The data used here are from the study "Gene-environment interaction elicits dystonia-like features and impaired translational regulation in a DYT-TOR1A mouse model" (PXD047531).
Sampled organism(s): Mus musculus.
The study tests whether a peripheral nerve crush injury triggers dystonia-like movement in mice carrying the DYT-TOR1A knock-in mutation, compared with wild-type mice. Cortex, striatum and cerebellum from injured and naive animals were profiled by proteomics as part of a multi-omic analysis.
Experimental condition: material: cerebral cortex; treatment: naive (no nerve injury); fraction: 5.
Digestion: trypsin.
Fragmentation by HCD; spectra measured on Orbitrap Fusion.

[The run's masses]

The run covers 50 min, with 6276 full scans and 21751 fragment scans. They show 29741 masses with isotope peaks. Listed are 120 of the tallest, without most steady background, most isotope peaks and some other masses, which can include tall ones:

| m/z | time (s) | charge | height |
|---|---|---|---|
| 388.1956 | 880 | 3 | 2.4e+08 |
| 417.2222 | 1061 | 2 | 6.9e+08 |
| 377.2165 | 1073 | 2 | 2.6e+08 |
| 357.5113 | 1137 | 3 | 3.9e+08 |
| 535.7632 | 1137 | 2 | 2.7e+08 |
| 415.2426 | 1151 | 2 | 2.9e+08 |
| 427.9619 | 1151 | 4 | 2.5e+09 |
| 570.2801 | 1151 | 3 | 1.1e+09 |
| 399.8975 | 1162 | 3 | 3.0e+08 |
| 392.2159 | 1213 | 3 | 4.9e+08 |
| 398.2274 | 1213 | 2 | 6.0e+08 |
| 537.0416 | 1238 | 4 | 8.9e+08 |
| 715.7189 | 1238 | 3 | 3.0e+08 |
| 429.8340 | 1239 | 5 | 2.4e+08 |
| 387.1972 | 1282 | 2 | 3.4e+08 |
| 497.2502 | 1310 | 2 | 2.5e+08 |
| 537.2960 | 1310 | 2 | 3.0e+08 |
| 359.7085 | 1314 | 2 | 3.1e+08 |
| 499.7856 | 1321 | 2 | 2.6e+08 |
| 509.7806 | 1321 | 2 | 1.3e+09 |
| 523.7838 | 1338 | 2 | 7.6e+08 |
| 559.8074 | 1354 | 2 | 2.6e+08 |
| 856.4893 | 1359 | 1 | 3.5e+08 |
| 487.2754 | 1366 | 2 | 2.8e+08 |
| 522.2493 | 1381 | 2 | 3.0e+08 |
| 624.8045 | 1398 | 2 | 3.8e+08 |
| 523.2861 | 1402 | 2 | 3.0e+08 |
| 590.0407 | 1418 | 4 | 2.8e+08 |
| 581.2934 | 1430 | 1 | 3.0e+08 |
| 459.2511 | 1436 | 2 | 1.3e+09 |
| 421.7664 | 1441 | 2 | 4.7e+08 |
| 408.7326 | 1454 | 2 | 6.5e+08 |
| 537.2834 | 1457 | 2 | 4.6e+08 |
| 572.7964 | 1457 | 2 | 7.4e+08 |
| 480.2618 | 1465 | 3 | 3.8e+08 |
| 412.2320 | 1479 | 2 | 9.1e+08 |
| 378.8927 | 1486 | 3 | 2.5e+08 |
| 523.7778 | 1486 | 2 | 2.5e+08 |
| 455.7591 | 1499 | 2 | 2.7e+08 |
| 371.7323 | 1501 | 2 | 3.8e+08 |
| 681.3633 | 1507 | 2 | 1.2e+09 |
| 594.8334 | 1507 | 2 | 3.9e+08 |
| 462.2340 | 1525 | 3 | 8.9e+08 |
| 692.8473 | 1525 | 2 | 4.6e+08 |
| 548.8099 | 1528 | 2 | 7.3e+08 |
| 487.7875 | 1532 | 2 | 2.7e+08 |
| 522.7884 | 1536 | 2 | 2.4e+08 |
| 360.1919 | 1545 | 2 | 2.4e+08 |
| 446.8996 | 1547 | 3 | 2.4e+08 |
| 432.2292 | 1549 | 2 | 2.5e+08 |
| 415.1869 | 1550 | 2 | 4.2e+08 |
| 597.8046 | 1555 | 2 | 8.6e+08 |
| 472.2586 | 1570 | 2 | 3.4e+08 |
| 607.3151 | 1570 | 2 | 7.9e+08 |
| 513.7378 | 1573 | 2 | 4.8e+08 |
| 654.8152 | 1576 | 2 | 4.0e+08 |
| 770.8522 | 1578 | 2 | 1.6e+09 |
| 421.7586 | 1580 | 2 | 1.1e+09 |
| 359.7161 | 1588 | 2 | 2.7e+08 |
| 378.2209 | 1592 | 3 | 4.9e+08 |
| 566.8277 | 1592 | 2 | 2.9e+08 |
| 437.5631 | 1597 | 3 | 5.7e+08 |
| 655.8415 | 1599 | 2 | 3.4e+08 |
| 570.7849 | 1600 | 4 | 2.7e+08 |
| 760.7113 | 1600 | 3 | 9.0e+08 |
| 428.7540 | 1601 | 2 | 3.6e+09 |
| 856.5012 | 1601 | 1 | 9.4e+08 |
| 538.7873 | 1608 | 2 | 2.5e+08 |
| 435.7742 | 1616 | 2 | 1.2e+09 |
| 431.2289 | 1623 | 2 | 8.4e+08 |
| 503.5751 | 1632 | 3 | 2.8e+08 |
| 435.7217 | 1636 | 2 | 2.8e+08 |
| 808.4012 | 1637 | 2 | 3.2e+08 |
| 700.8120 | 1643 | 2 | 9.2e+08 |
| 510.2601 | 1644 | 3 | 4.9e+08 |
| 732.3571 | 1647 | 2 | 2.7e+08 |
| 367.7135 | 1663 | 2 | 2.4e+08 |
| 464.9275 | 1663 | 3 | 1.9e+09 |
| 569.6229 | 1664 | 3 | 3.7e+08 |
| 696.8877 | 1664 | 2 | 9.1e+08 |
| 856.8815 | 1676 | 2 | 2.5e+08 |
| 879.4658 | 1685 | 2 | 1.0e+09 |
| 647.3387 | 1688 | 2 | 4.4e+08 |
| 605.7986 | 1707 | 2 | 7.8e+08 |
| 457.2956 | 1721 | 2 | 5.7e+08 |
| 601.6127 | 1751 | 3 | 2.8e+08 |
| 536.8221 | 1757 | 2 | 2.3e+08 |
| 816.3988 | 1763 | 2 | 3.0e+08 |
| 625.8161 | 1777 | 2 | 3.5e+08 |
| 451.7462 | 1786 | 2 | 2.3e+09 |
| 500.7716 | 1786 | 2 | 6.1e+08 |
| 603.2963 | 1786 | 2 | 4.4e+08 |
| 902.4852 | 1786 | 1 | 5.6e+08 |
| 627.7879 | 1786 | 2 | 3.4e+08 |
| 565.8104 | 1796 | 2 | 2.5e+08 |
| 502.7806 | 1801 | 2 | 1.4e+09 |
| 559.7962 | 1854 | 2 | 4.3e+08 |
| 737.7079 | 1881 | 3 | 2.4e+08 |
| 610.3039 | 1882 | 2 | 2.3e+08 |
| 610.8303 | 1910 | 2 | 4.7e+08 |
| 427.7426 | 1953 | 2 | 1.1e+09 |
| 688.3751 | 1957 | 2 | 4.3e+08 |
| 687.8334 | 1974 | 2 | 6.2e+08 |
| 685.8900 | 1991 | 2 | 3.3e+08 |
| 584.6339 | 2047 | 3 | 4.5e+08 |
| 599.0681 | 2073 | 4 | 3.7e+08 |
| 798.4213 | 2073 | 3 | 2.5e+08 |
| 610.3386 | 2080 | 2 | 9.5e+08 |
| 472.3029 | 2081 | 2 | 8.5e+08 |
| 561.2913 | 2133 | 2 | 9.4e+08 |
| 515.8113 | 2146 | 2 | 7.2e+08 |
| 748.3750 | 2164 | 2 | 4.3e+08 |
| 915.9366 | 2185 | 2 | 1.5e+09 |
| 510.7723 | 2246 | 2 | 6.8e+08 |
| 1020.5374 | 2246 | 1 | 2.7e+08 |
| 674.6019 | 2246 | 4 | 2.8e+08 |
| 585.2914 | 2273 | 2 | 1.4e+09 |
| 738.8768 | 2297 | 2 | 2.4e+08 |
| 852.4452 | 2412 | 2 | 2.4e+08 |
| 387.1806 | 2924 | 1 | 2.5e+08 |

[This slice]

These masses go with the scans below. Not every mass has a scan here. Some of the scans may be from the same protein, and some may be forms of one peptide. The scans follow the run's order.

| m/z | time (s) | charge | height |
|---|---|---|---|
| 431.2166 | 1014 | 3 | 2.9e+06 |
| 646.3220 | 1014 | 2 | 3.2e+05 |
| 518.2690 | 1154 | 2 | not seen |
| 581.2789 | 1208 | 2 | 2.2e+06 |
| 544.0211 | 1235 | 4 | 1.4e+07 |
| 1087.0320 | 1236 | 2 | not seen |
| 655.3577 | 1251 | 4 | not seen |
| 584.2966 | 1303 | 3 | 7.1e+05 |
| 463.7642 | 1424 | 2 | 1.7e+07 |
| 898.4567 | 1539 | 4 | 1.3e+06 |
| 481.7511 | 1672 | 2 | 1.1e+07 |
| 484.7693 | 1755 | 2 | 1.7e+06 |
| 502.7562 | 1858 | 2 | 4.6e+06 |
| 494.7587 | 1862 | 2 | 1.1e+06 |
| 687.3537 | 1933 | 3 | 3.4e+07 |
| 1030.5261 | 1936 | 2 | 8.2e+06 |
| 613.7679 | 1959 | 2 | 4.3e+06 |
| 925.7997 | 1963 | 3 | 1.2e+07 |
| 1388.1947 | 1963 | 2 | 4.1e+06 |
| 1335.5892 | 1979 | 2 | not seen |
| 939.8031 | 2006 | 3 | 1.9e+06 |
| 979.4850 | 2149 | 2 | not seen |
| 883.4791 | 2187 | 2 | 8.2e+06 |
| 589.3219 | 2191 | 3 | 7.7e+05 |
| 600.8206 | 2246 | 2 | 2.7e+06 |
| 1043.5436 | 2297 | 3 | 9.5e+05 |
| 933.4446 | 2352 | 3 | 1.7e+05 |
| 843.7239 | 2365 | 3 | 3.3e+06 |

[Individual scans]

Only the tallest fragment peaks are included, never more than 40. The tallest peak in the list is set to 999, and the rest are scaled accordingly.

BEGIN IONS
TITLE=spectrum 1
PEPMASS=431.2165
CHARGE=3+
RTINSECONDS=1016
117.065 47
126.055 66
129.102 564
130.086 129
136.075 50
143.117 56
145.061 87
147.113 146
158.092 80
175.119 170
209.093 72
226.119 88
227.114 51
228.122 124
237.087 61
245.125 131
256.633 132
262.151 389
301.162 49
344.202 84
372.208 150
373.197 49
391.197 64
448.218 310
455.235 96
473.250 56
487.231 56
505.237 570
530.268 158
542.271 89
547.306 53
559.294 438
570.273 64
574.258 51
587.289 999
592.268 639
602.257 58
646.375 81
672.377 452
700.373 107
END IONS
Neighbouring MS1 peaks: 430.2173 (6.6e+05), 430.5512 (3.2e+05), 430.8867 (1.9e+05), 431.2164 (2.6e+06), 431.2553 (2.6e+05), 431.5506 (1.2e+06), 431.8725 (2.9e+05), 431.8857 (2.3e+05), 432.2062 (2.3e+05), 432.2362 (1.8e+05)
ID: RSGATGGLSGGESR
Chance of being right: 99%
Alternatives: none
Protein: Centromere protein V (Cenpv, Q9CXS4)
Peaks accounted for:
ion	m/z
y1	175.119
y2	262.151
y3	391.197
y4	448.218
y5	505.237
y6	592.268
b3	301.162
b5	473.250
b6	530.268
b7	587.289
b8	700.373
y1-NH3	158.092
y2-NH3	245.125
y5-H2O	487.231
y6-H2O	574.258
b2-NH3	227.114
b5-H2O	455.235
b5-H2O^2	228.122
b6-H2O^2	256.633
a7	559.294
a8	672.377
int. SG-CO	117.065
int. SG	145.061

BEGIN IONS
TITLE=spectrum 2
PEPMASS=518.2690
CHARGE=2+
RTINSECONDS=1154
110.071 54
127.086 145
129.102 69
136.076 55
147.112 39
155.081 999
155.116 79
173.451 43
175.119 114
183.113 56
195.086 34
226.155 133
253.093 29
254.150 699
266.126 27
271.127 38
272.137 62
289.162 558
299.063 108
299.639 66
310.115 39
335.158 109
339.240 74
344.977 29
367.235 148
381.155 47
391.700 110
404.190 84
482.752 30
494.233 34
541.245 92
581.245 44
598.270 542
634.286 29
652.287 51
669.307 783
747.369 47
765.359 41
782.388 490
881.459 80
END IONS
ID: (+26)-AGVLAGHDNR
Chance of being right: 80%
Alternatives: anything else (20%)
Protein: Guanine nucleotide-binding protein G(I)/G(S)/G(T) subunit beta-2 (Gnb2, P62880) (or a close relative), if the peptide is right
Peaks accounted for:
ion	m/z
y1	175.119
y2	289.162
y3	404.190
y4	541.245
y5	598.270
y5^2	299.639
y6	669.307
y6^2	335.158
y7	782.388
y7^2	391.700
y8	881.459
b2	155.081
b3	254.150
b4	367.235
y2-NH3	272.137
y5-NH3	581.245
y6-NH3	652.287
y7-NH3	765.359
a2	127.086
a3	226.155
a4	339.240
int. GH	195.086
int. HD	253.093
int. AGH	266.126
int. GHD	310.115
int. AGHD	381.155
H immonium	110.071

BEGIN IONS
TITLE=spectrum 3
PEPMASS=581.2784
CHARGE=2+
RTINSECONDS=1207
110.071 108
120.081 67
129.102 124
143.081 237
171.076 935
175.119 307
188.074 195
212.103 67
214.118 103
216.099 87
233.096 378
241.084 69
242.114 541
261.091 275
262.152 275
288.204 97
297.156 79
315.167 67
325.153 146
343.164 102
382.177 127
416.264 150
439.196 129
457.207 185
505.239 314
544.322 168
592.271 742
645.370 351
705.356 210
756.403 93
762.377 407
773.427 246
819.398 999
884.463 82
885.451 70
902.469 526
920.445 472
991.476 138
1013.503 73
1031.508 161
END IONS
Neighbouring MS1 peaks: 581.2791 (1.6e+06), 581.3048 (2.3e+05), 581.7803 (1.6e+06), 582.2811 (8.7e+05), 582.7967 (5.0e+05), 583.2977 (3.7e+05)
Compared with scan 1, the neutral mass is about 130.09 Da lighter. The peaks in common include that scan's y1, y2, y5 and y6. Moved by the same mass: that scan's b3 to 171.076 (b2 here), b5 to 343.164 (b4 here), b7 to 457.207 (b6 here).
ID: (+26)-SGATGGLSGGESR
Chance of being right: 85%
Alternatives: anything else (15%)
Protein: Centromere protein V (Cenpv, Q9CXS4)
Peaks accounted for:
ion	m/z
y1	175.119
y2	262.152
y5	505.239
y6	592.271
y7	705.356
y8	762.377
y9	819.398
y10	920.445
y11	991.476
b2	171.076
b3	242.114
b4	343.164
b6	457.207
b4-H2O	325.153
b5-H2O	382.177
b6-H2O	439.196
a2	143.081
a3	214.118
a4	315.167
int. TGG	216.099

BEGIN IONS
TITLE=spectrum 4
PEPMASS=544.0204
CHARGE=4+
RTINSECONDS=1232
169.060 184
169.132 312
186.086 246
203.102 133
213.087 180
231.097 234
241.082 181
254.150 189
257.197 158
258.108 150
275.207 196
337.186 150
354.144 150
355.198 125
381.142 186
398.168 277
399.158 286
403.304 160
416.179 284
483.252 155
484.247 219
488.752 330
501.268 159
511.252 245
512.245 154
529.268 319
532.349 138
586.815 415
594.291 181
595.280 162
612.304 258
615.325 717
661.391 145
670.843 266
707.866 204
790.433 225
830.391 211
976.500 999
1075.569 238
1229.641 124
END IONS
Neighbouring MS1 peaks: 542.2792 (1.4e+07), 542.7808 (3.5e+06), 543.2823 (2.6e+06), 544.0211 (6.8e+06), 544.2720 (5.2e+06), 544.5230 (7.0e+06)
ID: QETGITEGQGPVGEEEEKKK
Chance of being right: 99%
Alternatives: none
Protein: Density-regulated protein (Denr, Q9CQJ6)
Peaks accounted for:
ion	m/z
y2	275.207
y3	403.304
y4	532.349
y5	661.391
y6	790.433
y8	976.500
y8^2	488.752
y9	1075.569
y10^2	586.815
y11	1229.641
y11^2	615.325
y13^2	707.866
b2	258.108
b4	416.179
b5	529.268
y2-H2O	257.197
y12-NH3^2	670.843
b2-NH3	241.082
b4-H2O	398.168
b4-NH3	399.158
b5-H2O	511.252
b6-H2O	612.304
a5	501.268
int. GQ	186.086
int. ET-CO	203.102
int. ET-H2O	213.087
int. ET	231.097
int. GPV	254.150

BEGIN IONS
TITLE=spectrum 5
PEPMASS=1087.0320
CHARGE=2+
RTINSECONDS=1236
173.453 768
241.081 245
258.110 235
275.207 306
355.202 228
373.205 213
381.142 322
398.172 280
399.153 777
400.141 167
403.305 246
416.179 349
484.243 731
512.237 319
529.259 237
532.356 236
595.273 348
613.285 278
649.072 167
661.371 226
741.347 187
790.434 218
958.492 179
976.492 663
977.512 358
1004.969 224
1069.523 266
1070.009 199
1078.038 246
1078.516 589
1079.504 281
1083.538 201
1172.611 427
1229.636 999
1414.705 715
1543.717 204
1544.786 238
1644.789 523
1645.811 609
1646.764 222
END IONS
Same neutral mass as scan 4, in a different charge state and at about the same time. Shared peaks include that scan's b2, b4, b5, y2, y3, y6, y8 and y11.
ID: QETGITEGQGPVGEEEEKKK
Chance of being right: 99%
Alternatives: none
Protein: Density-regulated protein (Denr, Q9CQJ6)
Peaks accounted for:
ion	m/z
y2	275.207
y3	403.305
y6	790.434
y8	976.492
y10	1172.611
y11	1229.636
y13	1414.705
y15	1644.789
y18^2	958.492
b2	258.110
b4	416.179
b5	529.259
b2-NH3	241.081
b4-H2O	398.172
b4-NH3	399.153
b5-NH3	512.237
b6-NH3	613.285
b7-H2O	741.347
b19-H2O^2	1004.969
precursor-H2O^2	1078.038
precursor-NH3^2	1078.516
int. TGIT	373.205

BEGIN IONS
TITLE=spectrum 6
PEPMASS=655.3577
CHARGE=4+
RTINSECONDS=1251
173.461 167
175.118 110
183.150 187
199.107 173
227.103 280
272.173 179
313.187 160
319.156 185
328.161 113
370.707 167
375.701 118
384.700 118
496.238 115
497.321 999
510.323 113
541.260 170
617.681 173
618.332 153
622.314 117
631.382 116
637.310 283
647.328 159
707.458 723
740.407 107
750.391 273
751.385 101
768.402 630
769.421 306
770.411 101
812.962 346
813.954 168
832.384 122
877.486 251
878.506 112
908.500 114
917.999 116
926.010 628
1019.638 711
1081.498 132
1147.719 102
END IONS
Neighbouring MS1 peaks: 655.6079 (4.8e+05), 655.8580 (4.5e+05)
ID: KGGHSSTLPESFENKPSKPIPKPR
Chance of being right: 99%
Alternatives: none
Protein: Ankyrin repeat and sterile alpha motif domain-containing protein 1B (Anks1b, Q8BIZ1)
Peaks accounted for:
ion	m/z
y1	175.118
y2	272.173
y4	497.321
y6	707.458
y9	1019.638
y9^2	510.323
y10	1147.719
y11^2	631.382
y14^2	812.962
y15^2	877.486
y16^2	926.010
y16^3	617.681
b7^2	328.161
b8	768.402
b8^2	384.700
b11^2	541.260
b7-H2O	637.310
b7-H2O^2	319.156
b8-H2O	750.391
b8-NH3	751.385
b8-H2O^2	375.701
a8	740.407
int. PE-CO	199.107
int. PE	227.103
int. KPS	313.187

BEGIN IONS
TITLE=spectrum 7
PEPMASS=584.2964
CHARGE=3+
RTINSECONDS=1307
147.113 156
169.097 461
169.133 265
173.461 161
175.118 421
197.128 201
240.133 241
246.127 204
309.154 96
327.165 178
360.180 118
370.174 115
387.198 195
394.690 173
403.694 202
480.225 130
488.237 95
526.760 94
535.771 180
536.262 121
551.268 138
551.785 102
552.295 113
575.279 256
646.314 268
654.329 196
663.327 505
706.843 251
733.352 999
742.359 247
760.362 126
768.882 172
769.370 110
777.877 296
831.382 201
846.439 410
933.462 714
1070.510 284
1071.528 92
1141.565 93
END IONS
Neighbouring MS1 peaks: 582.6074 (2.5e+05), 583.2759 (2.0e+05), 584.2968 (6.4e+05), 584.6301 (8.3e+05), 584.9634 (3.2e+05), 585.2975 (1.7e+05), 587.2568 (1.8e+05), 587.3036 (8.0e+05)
ID: VPAASPSAHSISASTPDR
Chance of being right: 99%
Alternatives: none
Protein: Serine/threonine-protein kinase MARK1 (Mark1, Q8VHJ5)
Peaks accounted for:
ion	m/z
y1	175.118
y3	387.198
y4	488.237
y5	575.279
y6	646.314
y7	733.352
y8	846.439
y9	933.462
y10	1070.510
y10^2	535.771
y11	1141.565
y13^2	663.327
y14^2	706.843
y15^2	742.359
y16^2	777.877
y17^3	551.268
b2	197.128
y3-NH3	370.174
y10-H2O^2	526.760
y13-H2O^2	654.329
y16-H2O^2	768.882
y16-NH3^2	769.370
a2	169.133
int. PA	169.097
int. PAA	240.133
int. PAAS	327.165

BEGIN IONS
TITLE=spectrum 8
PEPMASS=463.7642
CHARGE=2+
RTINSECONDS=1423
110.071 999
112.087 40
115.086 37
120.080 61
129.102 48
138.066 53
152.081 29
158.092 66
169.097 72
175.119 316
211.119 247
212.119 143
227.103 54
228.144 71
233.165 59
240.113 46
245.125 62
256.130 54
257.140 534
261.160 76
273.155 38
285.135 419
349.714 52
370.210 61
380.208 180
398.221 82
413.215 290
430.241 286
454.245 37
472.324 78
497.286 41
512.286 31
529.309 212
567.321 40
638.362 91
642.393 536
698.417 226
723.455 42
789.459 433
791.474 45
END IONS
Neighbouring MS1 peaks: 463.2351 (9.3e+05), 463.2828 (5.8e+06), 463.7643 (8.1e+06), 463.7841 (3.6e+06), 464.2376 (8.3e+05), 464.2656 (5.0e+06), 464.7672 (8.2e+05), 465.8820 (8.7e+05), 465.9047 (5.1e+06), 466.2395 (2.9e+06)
ID: HFIVPASR
Chance of being right: 99%
Alternatives: none
Protein: Centromere protein V (Cenpv, Q9CXS4)
Peaks accounted for:
ion	m/z
y1	175.119
y4	430.241
y5	529.309
y6	642.393
y7	789.459
b2	285.135
b3	398.221
b4	497.286
y1-NH3	158.092
y2-NH3	245.125
y4-NH3	413.215
y5-NH3	512.286
b3-H2O	380.208
a2	257.140
int. PA	169.097
int. FI-CO	233.165
int. PAS	256.130
int. FI	261.160
H immonium	110.071
R-NH3 immonium	112.087
F immonium	120.080

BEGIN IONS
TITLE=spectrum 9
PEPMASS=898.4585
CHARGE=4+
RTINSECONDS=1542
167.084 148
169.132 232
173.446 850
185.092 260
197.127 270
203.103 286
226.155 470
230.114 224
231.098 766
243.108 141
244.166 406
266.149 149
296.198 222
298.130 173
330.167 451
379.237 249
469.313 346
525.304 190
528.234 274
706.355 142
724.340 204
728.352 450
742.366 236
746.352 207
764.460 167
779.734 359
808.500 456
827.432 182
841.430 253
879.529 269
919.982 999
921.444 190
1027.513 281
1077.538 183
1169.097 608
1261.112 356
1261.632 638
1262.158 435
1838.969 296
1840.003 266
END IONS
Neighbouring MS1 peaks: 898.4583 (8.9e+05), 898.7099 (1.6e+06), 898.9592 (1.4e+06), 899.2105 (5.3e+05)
ID: TEVSEPVVTQPSPSVSQPSSSQSEEKAPELPKPK
Chance of being right: 90%
Alternatives: none
Protein: AN1-type zinc finger protein 5 (Zfand5, O88878)
Peaks accounted for:
ion	m/z
y2	244.166
y4	469.313
y7	808.500
y8	879.529
y17	1838.969
y17^2	919.982
y19^2	1027.513
y22^2	1169.097
y22^3	779.734
b2	231.098
b3	330.167
b7	742.366
b8	841.430
y2-H2O	226.155
b5-H2O	528.234
b7-H2O	724.340
a2	203.103
int. PS	185.092
int. PV	197.127
int. TQ	230.114
int. PVV	296.198
int. PVVTQ	525.304

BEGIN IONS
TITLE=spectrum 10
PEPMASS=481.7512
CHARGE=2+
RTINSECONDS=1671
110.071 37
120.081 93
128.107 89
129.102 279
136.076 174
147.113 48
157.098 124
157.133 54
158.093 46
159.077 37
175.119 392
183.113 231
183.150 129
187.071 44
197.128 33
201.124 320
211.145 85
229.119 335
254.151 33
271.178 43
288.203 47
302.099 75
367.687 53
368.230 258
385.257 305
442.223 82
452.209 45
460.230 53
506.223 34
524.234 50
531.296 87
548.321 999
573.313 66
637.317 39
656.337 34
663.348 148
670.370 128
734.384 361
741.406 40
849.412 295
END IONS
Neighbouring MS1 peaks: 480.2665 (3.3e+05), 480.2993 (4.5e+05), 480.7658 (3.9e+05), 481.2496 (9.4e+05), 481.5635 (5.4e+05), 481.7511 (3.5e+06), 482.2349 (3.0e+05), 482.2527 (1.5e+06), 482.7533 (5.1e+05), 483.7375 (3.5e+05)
ID: LDADYPLR
Chance of being right: 99%
Alternatives: none
Protein: Density-regulated protein (Denr, Q9CQJ6)
Peaks accounted for:
ion	m/z
y1	175.119
y2	288.203
y3	385.257
y4	548.321
y5	663.348
y6	734.384
y7	849.412
b2	229.119
y1-NH3	158.093
y2-NH3	271.178
y3-NH3	368.230
y4-NH3	531.296
a2	201.124
int. DA-CO	159.077
int. PL-CO	183.150
int. DA	187.071
int. PL	211.145
int. DAD	302.099
Y immonium	136.076

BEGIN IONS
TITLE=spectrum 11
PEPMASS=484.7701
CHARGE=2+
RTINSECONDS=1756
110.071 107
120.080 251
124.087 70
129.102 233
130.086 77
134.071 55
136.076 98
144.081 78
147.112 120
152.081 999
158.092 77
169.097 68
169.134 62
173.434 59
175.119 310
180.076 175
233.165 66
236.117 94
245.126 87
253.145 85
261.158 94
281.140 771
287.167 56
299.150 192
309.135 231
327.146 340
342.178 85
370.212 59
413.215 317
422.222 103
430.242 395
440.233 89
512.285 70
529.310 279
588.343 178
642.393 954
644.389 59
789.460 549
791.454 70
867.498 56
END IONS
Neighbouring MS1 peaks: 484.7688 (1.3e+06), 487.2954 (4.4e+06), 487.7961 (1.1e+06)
Relative to scan 8, this peptide measures about 42.01 Da heavier. The peaks in common include scan 8's y1, y4, y5, y6 and y7. Shifted by that mass: that scan's b2 to 327.146, b3 to 440.233.
ID: (ac)-HFIVPASR
Chance of being right: 90%
Alternatives: none
Protein: Centromere protein V (Cenpv, Q9CXS4)
Peaks accounted for:
ion	m/z
y1	175.119
y4	430.242
y5	529.310
y6	642.393
y7	789.460
b1	180.076
b2	327.146
b3	440.233
y1-NH3	158.092
y2-NH3	245.126
y4-NH3	413.215
y5-NH3	512.285
b2-H2O	309.135
b3-H2O	422.222
a1	152.081
a2	299.150
int. PA	169.097
int. FI-CO	233.165
int. FI	261.158
H immonium	110.071
F immonium	120.080

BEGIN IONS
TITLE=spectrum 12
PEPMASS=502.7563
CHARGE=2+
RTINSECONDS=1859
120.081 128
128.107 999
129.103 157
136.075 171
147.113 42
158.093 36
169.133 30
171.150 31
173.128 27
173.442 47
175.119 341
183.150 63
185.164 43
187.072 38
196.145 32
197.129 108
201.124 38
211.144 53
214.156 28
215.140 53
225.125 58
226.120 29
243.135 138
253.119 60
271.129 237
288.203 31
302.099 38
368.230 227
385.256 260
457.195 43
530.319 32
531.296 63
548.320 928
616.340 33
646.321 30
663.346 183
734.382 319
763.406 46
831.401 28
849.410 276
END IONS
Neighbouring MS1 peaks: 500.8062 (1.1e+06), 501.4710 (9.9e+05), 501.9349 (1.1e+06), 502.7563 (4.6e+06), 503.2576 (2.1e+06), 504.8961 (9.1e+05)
Relative to scan 10, this peptide measures about 42.01 Da heavier. Recurring here: scan 10's y1, y2, y3, y4, y5, y6 and y7. Moved by the same mass: that scan's b2 to 271.129.
ID: (ac)-LDADYPLR
Chance of being right: 90%
Alternatives: none
Protein: Density-regulated protein (Denr, Q9CQJ6)
Peaks accounted for:
ion	m/z
y1	175.119
y2	288.203
y3	385.256
y4	548.320
y5	663.346
y6	734.382
y7	849.410
b2	271.129
b4	457.195
y1-NH3	158.093
y3-NH3	368.230
y4-NH3	531.296
y5-NH3	646.321
y7-H2O	831.401
b2-H2O	253.119
a1	128.107
a2	243.135
int. PL-CO	183.150
int. DA	187.072
int. PL	211.144
int. DAD	302.099
Y immonium	136.075

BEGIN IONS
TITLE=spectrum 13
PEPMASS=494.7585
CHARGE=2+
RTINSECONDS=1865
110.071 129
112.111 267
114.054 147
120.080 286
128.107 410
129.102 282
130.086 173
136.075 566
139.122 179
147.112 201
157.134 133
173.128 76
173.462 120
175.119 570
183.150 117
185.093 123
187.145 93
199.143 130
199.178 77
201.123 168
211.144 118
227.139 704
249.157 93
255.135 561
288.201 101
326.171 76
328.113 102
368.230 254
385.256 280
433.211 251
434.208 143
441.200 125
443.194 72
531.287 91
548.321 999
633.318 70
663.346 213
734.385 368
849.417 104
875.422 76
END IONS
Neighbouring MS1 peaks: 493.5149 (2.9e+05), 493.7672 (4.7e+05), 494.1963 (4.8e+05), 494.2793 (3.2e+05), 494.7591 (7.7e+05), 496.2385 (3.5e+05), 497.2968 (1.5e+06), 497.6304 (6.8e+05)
Relative to scan 10, the neutral mass is about 26.01 Da heavier. Recurring here: that scan's y1, y2, y3, y4, y5, y6 and y7. Shifted by that mass: scan 10's b2 to 255.135.
ID: (+26)-LDADYPLR
Chance of being right: 90%
Alternatives: none
Protein: Density-regulated protein (Denr, Q9CQJ6)
Peaks accounted for:
ion	m/z
y1	175.119
y2	288.201
y3	385.256
y4	548.321
y5	663.346
y6	734.385
y7	849.417
b2	255.135
b3	326.171
b4	441.200
y3-NH3	368.230
y4-NH3	531.287
a1	112.111
a2	227.139
int. PL-CO	183.150
int. PL	211.144
Y immonium	136.075

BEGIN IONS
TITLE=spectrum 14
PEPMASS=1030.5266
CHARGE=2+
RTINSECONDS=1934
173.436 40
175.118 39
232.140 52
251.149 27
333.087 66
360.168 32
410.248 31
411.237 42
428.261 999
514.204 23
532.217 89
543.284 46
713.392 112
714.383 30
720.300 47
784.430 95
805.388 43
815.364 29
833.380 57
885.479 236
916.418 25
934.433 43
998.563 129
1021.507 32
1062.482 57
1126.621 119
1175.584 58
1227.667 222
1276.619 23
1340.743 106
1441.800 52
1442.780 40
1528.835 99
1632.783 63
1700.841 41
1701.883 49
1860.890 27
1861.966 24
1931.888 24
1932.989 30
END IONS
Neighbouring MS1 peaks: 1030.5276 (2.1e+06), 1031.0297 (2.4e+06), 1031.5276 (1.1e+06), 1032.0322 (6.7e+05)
ID: KAC(cam)GDSTLTQITAGLDPVGR
Chance of being right: 99%
Alternatives: none
Protein: Guanine nucleotide-binding protein G(I)/G(S)/G(T) subunit beta-2 (Gnb2, P62880)
Peaks accounted for:
ion	m/z
y1	175.118
y2	232.140
y4	428.261
y5	543.284
y7	713.392
y8	784.430
y9	885.479
y10	998.563
y11	1126.621
y12	1227.667
y13	1340.743
y14	1441.800
y15	1528.835
b3	360.168
b5	532.217
b7	720.300
b8	833.380
b9	934.433
b10	1062.482
b12	1276.619
b16	1632.783
y4-H2O	410.248
y4-NH3	411.237
b5-H2O	514.204
b8-H2O	815.364
b9-H2O	916.418
a8	805.388
int. C(cam)GD	333.087

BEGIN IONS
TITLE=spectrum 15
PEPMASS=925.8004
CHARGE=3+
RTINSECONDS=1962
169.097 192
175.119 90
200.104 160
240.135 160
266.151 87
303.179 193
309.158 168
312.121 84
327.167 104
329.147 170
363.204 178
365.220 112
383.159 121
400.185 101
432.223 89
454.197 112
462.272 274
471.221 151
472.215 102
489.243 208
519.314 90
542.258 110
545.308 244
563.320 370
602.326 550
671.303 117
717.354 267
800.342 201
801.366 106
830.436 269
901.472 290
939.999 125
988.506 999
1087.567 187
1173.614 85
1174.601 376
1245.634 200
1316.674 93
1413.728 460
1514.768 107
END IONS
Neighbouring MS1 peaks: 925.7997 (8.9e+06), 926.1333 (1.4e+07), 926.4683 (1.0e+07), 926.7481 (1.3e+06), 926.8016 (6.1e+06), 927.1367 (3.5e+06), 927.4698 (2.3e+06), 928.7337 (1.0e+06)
ID: AQEAAAEEPPPAVTPAASVSALDLGEQR
Chance of being right: 99%
Alternatives: none
Protein: Centromere protein V (Cenpv, Q9CXS4)
Peaks accounted for:
ion	m/z
y1	175.119
y2	303.179
y3	432.223
y4	489.243
y5	602.326
y6	717.354
y7	830.436
y8	901.472
y9	988.506
y10	1087.567
y11	1174.601
y12	1245.634
y13	1316.674
y14	1413.728
y15	1514.768
y19^2	939.999
b2	200.104
b3	329.147
b4	400.185
b5	471.221
b6	542.258
b7	671.303
b8	800.342
y4-NH3	472.215
b3-NH3	312.121
b4-NH3	383.159
b5-NH3	454.197
int. PA	169.097
int. PAA	240.135
int. PPA	266.151
int. PAAS	327.167
int. PPPA	363.204
int. PPAV	365.220
int. PPPAV	462.272
int. PPPAVT	563.320

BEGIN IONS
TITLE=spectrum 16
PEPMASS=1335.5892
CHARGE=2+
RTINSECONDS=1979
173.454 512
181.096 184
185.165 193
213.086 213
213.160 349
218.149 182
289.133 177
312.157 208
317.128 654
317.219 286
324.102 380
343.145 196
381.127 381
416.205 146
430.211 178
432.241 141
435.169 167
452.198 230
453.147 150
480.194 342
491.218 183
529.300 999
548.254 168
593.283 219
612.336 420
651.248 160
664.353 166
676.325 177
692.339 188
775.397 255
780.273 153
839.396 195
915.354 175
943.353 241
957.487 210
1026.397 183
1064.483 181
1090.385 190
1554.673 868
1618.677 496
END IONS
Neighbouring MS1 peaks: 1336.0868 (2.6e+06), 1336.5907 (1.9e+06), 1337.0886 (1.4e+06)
ID: VLYC(cam)GVC(cam)SLPTEYC(cam)EYM(ox)PDVAK
Chance of being right: 90%
Alternatives: none
Protein: Density-regulated protein (Denr, Q9CQJ6)
Peaks accounted for:
ion	m/z
y2	218.149
y3	317.219
y4	432.241
y5	529.300
y6	676.325
y7	839.396
y13	1618.677
b2	213.160
b5	593.283
b6	692.339
y6-CH4SO	612.336
y7-CH4SO	775.397
y13-CH4SO	1554.673
a2	185.165
a6	664.353
int. PDV	312.157
int. C(cam)GV	317.128
int. YC(cam)GV	480.194
int. PTEYC(cam)	651.248

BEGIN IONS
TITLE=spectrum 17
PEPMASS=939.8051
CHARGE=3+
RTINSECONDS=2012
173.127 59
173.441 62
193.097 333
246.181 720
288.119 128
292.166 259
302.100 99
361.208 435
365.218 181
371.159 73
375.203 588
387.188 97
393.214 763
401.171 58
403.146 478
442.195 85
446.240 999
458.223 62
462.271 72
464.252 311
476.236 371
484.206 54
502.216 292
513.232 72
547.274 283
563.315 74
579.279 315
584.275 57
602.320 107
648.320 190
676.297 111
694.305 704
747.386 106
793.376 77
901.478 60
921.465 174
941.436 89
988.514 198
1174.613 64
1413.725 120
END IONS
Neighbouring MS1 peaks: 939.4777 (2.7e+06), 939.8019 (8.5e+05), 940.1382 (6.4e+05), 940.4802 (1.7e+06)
ID: (ac)-AQEAAAEEPPPAVTPAASVSALDLGEQR
Chance of being right: 35%
Alternatives: anything else (65%)
Protein: Centromere protein V (Cenpv, Q9CXS4), if the peptide is right
Peaks accounted for:
ion	m/z
y5	602.320
y8	901.478
y9	988.514
y11	1174.613
y14	1413.725
b3	371.159
b4	442.195
b5	513.232
b6	584.275

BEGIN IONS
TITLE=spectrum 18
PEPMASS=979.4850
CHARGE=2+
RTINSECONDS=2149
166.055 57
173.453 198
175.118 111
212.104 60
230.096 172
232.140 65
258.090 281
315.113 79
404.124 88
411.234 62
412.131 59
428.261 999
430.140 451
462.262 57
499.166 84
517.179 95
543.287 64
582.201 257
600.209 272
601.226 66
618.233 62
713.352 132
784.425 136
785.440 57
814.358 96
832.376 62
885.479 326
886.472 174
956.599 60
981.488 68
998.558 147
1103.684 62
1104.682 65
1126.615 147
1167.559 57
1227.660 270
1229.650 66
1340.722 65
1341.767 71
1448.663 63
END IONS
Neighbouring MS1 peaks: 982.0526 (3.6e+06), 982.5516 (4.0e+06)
Relative to scan 14, this peptide measures about 102.08 Da lighter. Shared peaks include that scan's y2, y4, y5, y8, y9, y10, y11 and y12. Shifted by that mass: that scan's b3 to 258.090 (b2 here), b5 to 430.140 (b4 here).
ID: (+26)-AC(cam)GDSTLTQITAGLDPVGR
Chance of being right: 90%
Alternatives: none
Protein: Guanine nucleotide-binding protein G(I)/G(S)/G(T) subunit beta-2 (Gnb2, P62880)
Peaks accounted for:
ion	m/z
y1	175.118
y2	232.140
y4	428.261
y5	543.287
y8	784.425
y9	885.479
y10	998.558
y11	1126.615
y12	1227.660
b2	258.090
b3	315.113
b4	430.140
b5	517.179
y4-NH3	411.234
b4-H2O	412.131
b5-H2O	499.166
b6-H2O	600.209
a2	230.096

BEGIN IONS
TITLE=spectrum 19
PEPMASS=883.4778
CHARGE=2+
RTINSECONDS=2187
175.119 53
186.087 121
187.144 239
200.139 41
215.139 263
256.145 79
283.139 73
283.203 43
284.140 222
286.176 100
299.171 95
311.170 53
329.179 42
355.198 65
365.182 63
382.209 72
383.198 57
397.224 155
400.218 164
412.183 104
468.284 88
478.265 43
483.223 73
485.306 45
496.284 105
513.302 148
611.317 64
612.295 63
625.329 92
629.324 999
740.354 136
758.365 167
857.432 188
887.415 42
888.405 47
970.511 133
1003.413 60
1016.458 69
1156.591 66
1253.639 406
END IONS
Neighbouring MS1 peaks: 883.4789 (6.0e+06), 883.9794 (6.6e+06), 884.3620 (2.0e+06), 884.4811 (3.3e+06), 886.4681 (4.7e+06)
ID: TLANLPWIVEPGQEAK
Chance of being right: 99%
Alternatives: none
Protein: Ankyrin repeat and sterile alpha motif domain-containing protein 1B (Anks1b, Q8BIZ1)
Peaks accounted for:
ion	m/z
y6	629.324
y7	758.365
y8	857.432
y9	970.511
y10	1156.591
y11	1253.639
b2	215.139
b3	286.176
b4	400.218
b5	513.302
y2-H2O	200.139
y3-H2O	329.179
y6-H2O	611.317
y6-NH3	612.295
y7-H2O	740.354
b4-H2O	382.209
a2	187.144
a5	485.306
int. AN	186.087
int. PW-CO	256.145
int. PGQ	283.139
int. PW	284.140
int. LAN	299.171
int. LPW	397.224
int. EPGQ	412.183
int. PWIVE	625.329

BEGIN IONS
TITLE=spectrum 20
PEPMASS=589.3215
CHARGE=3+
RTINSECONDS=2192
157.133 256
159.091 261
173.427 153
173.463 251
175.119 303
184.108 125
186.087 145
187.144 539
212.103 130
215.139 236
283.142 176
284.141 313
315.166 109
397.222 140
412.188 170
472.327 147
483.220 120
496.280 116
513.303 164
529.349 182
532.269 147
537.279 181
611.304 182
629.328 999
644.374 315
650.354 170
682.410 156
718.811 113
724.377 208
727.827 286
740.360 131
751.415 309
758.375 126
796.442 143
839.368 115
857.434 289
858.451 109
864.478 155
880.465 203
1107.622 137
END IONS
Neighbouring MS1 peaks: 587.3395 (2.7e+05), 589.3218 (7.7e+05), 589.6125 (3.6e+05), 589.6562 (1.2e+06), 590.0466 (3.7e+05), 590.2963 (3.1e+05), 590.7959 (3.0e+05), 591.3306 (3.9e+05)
Same neutral mass as scan 19, at another charge and at about the same time. The peaks in common include that scan's b2, b5, y6, y7 and y8.
ID: TLANLPWIVEPGQEAK
Chance of being right: 90%
Alternatives: none
Protein: Ankyrin repeat and sterile alpha motif domain-containing protein 1B (Anks1b, Q8BIZ1)
Peaks accounted for:
ion	m/z
y5	532.269
y6	629.328
y6^2	315.166
y7	758.375
y8	857.434
b2	215.139
b5	513.303
b7	796.442
y6-H2O	611.304
y7-H2O	740.360
b5-NH3	496.280
a2	187.144
int. AN	186.087
int. PGQ	283.142
int. PW	284.141
int. LPW	397.222
int. PGQEA	483.220
W immonium	159.091

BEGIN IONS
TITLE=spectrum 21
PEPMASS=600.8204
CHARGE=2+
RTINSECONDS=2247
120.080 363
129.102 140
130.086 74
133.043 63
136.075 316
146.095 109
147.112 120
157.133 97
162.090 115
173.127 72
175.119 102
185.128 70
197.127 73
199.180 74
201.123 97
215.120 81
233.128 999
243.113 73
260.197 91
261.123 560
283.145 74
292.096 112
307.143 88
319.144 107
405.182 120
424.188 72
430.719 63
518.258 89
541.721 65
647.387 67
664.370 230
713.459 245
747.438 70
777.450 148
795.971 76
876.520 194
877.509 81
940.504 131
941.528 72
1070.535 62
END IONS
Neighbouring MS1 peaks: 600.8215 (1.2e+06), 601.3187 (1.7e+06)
ID: (ac)-AFYLGSM(ox)LIK
Chance of being right: 75%
Alternatives: anything else (25%)
Protein: Ankyrin repeat and sterile alpha motif domain-containing protein 1B (Anks1b, Q8BIZ1), if the peptide is right
Peaks accounted for:
ion	m/z
y1	147.112
y2	260.197
y6	664.370
y7	777.450
y8	940.504
b2	261.123
b3	424.188
y1-H2O	129.102
y1-NH3	130.086
y7-CH4SO	713.459
y8-CH4SO	876.520
b2-H2O	243.113
a2	233.128
int. GSM(ox)	292.096
int. LGSM(ox)	405.182
F immonium	120.080
Y immonium	136.075

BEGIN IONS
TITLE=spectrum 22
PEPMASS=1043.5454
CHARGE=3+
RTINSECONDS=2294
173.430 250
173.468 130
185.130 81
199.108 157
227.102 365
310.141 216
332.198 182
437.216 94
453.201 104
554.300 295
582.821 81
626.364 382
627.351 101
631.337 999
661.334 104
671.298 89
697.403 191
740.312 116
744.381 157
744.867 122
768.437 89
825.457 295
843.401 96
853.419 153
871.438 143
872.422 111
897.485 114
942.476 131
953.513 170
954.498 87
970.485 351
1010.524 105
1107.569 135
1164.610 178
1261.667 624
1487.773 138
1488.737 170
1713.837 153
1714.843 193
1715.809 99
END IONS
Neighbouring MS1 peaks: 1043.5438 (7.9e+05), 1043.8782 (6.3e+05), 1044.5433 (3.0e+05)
ID: LAFLPPDPTYSLVPEPEPGPGGAGAAPSGPLR via the M+1 peak
Chance of being right: 90%
Alternatives: none
Protein: Alpha/beta hydrolase domain-containing protein 17A (Abhd17a, Q99JW1)
Peaks accounted for:
ion	m/z
y6	626.364
y7	697.403
y8	768.437
y9	825.457
y11	953.513
y12	1010.524
y13	1107.569
y13^2	554.300
y14	1164.610
y14^2	582.821
y15	1261.667
y15^2	631.337
y17	1487.773
y17^2	744.381
y19	1713.837
b2	185.130
b3	332.198
y21-H2O^2	954.498
int. PT	199.108
int. PE	227.102
int. PPD	310.141
int. PGPGGA	437.216
int. PEPE	453.201
y19 M+1	1714.843

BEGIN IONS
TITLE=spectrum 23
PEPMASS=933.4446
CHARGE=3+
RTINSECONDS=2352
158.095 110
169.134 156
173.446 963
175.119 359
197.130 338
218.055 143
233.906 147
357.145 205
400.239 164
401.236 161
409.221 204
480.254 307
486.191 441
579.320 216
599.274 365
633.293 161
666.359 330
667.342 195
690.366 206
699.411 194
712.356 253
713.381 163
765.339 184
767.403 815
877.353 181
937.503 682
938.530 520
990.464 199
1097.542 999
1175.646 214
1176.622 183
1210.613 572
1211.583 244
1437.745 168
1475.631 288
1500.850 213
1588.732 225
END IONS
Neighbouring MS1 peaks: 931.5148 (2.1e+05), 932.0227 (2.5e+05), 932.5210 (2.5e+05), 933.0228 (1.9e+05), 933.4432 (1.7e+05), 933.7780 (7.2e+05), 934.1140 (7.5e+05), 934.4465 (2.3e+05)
ID: (ac)-ADQELLM(ox)YSHDNIIC(cam)GITSVAFSR
Chance of being right: 85%
Alternatives: anything else (15%)
Protein: Guanine nucleotide-binding protein G(I)/G(S)/G(T) subunit beta-2 (Gnb2, P62880)
Peaks accounted for:
ion	m/z
y1	175.119
y3	409.221
y4	480.254
y5	579.320
y6	666.359
y7	767.403
y9	937.503
y10	1097.542
y11	1210.613
y13	1437.745
b3	357.145
b4	486.191
b5	599.274
b6	712.356
b12	1475.631
y1-NH3	158.095

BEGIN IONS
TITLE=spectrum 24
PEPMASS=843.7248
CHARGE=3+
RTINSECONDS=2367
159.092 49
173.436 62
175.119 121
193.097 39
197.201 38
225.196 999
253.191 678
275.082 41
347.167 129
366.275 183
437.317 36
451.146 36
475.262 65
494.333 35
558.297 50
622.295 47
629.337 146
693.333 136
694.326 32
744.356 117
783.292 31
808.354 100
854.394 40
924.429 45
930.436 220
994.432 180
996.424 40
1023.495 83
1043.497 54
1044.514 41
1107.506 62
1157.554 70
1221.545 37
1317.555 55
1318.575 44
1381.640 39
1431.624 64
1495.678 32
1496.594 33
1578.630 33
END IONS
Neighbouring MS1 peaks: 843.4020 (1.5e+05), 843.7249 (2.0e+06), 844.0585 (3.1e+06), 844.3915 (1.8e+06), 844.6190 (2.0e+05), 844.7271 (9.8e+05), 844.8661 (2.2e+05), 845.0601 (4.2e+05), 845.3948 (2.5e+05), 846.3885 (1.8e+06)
ID: (+26)-LLLAGYDDFNC(cam)NIWDAM(ox)KGDR
Chance of being right: 85%
Alternatives: anything else (15%)
Protein: Guanine nucleotide-binding protein G(I)/G(S)/G(T) subunit beta-2 (Gnb2, P62880)
Peaks accounted for:
ion	m/z
y1	175.119
y3	347.167
y4	475.262
y5	622.295
y6	693.333
y7	808.354
y8	994.432
y9	1107.506
b2	253.191
b3	366.275
b4	437.317
b5	494.333
y5-CH4SO	558.297
y6-CH4SO	629.337
y8-CH4SO	930.436
a2	225.196
int. NC(cam)	275.082
int. GYDD	451.146
W immonium	159.092

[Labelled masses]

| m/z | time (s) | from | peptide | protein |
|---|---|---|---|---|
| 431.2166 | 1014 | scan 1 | RSGATGGLSGGESR | Cenpv |
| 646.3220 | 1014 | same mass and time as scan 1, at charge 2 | RSGATGGLSGGESR | Cenpv |
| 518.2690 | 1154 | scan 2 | (+26)-AGVLAGHDNR (uncertain) | Gnb2 (or a close relative), if the peptide is right |
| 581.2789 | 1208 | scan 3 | (+26)-SGATGGLSGGESR | Cenpv |
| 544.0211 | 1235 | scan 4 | QETGITEGQGPVGEEEEKKK | Denr |
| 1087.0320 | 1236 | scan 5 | QETGITEGQGPVGEEEEKKK | Denr |
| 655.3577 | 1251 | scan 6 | KGGHSSTLPESFENKPSKPIPKPR | Anks1b |
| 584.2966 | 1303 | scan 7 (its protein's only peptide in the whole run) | VPAASPSAHSISASTPDR | Mark1 (rests on one peptide) |
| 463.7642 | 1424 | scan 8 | HFIVPASR | Cenpv |
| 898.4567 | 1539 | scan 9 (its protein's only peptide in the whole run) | TEVSEPVVTQPSPSVSQPSSSQSEEKAPELPKPK | Zfand5 (rests on one peptide) |
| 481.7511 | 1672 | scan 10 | LDADYPLR | Denr |
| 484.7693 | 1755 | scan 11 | (ac)-HFIVPASR | Cenpv |
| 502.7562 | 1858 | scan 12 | (ac)-LDADYPLR | Denr |
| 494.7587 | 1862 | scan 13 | (+26)-LDADYPLR | Denr |
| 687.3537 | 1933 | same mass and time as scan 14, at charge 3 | KAC(cam)GDSTLTQITAGLDPVGR | Gnb2 |
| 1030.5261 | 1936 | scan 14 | KAC(cam)GDSTLTQITAGLDPVGR | Gnb2 |
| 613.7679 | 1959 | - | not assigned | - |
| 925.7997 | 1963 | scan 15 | AQEAAAEEPPPAVTPAASVSALDLGEQR | Cenpv |
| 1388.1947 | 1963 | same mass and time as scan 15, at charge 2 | AQEAAAEEPPPAVTPAASVSALDLGEQR | Cenpv |
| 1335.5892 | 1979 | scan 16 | VLYC(cam)GVC(cam)SLPTEYC(cam)EYM(ox)PDVAK | Denr |
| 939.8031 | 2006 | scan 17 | (ac)-AQEAAAEEPPPAVTPAASVSALDLGEQR (only a guess) | Cenpv, if the peptide is right |
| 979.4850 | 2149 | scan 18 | (+26)-AC(cam)GDSTLTQITAGLDPVGR | Gnb2 |
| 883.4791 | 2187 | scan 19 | TLANLPWIVEPGQEAK | Anks1b |
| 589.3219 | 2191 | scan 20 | TLANLPWIVEPGQEAK | Anks1b |
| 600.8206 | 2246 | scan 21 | (ac)-AFYLGSM(ox)LIK (uncertain) | Anks1b, if the peptide is right |
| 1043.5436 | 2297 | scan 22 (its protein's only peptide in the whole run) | LAFLPPDPTYSLVPEPEPGPGGAGAAPSGPLR via the M+1 peak | Abhd17a (rests on one peptide) |
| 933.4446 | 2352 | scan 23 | (ac)-ADQELLM(ox)YSHDNIIC(cam)GITSVAFSR | Gnb2 |
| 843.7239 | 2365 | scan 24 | (+26)-LLLAGYDDFNC(cam)NIWDAM(ox)KGDR | Gnb2 |

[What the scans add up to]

- Scans 1, 3, 8, 11 and 15: 4 peptides of Centromere protein V (Cenpv, Q9CXS4). These scans cover residues 17-30, 65-92 and 161-168 of its 252 residues. Scan 17 may belong here too.
- Scans 4, 5, 10, 12, 13 and 16: 3 peptides of Density-regulated protein (Denr, Q9CQJ6). These scans cover residues 23-52 and 76-95 of its 198 residues.
- Scans 6, 19 and 20: 2 peptides of Ankyrin repeat and sterile alpha motif domain-containing protein 1B (Anks1b, Q8BIZ1). These scans cover residues 1193-1216 and 1232-1247 of its 1259 residues. Scan 21 may belong here too.
- Scans 14, 18, 23 and 24: 4 peptides of Guanine nucleotide-binding protein G(I)/G(S)/G(T) subunit beta-2 (Gnb2, P62880). These scans cover residues 23-42, 257-280 and 284-304 of its 340 residues. Scan 2 may belong here too.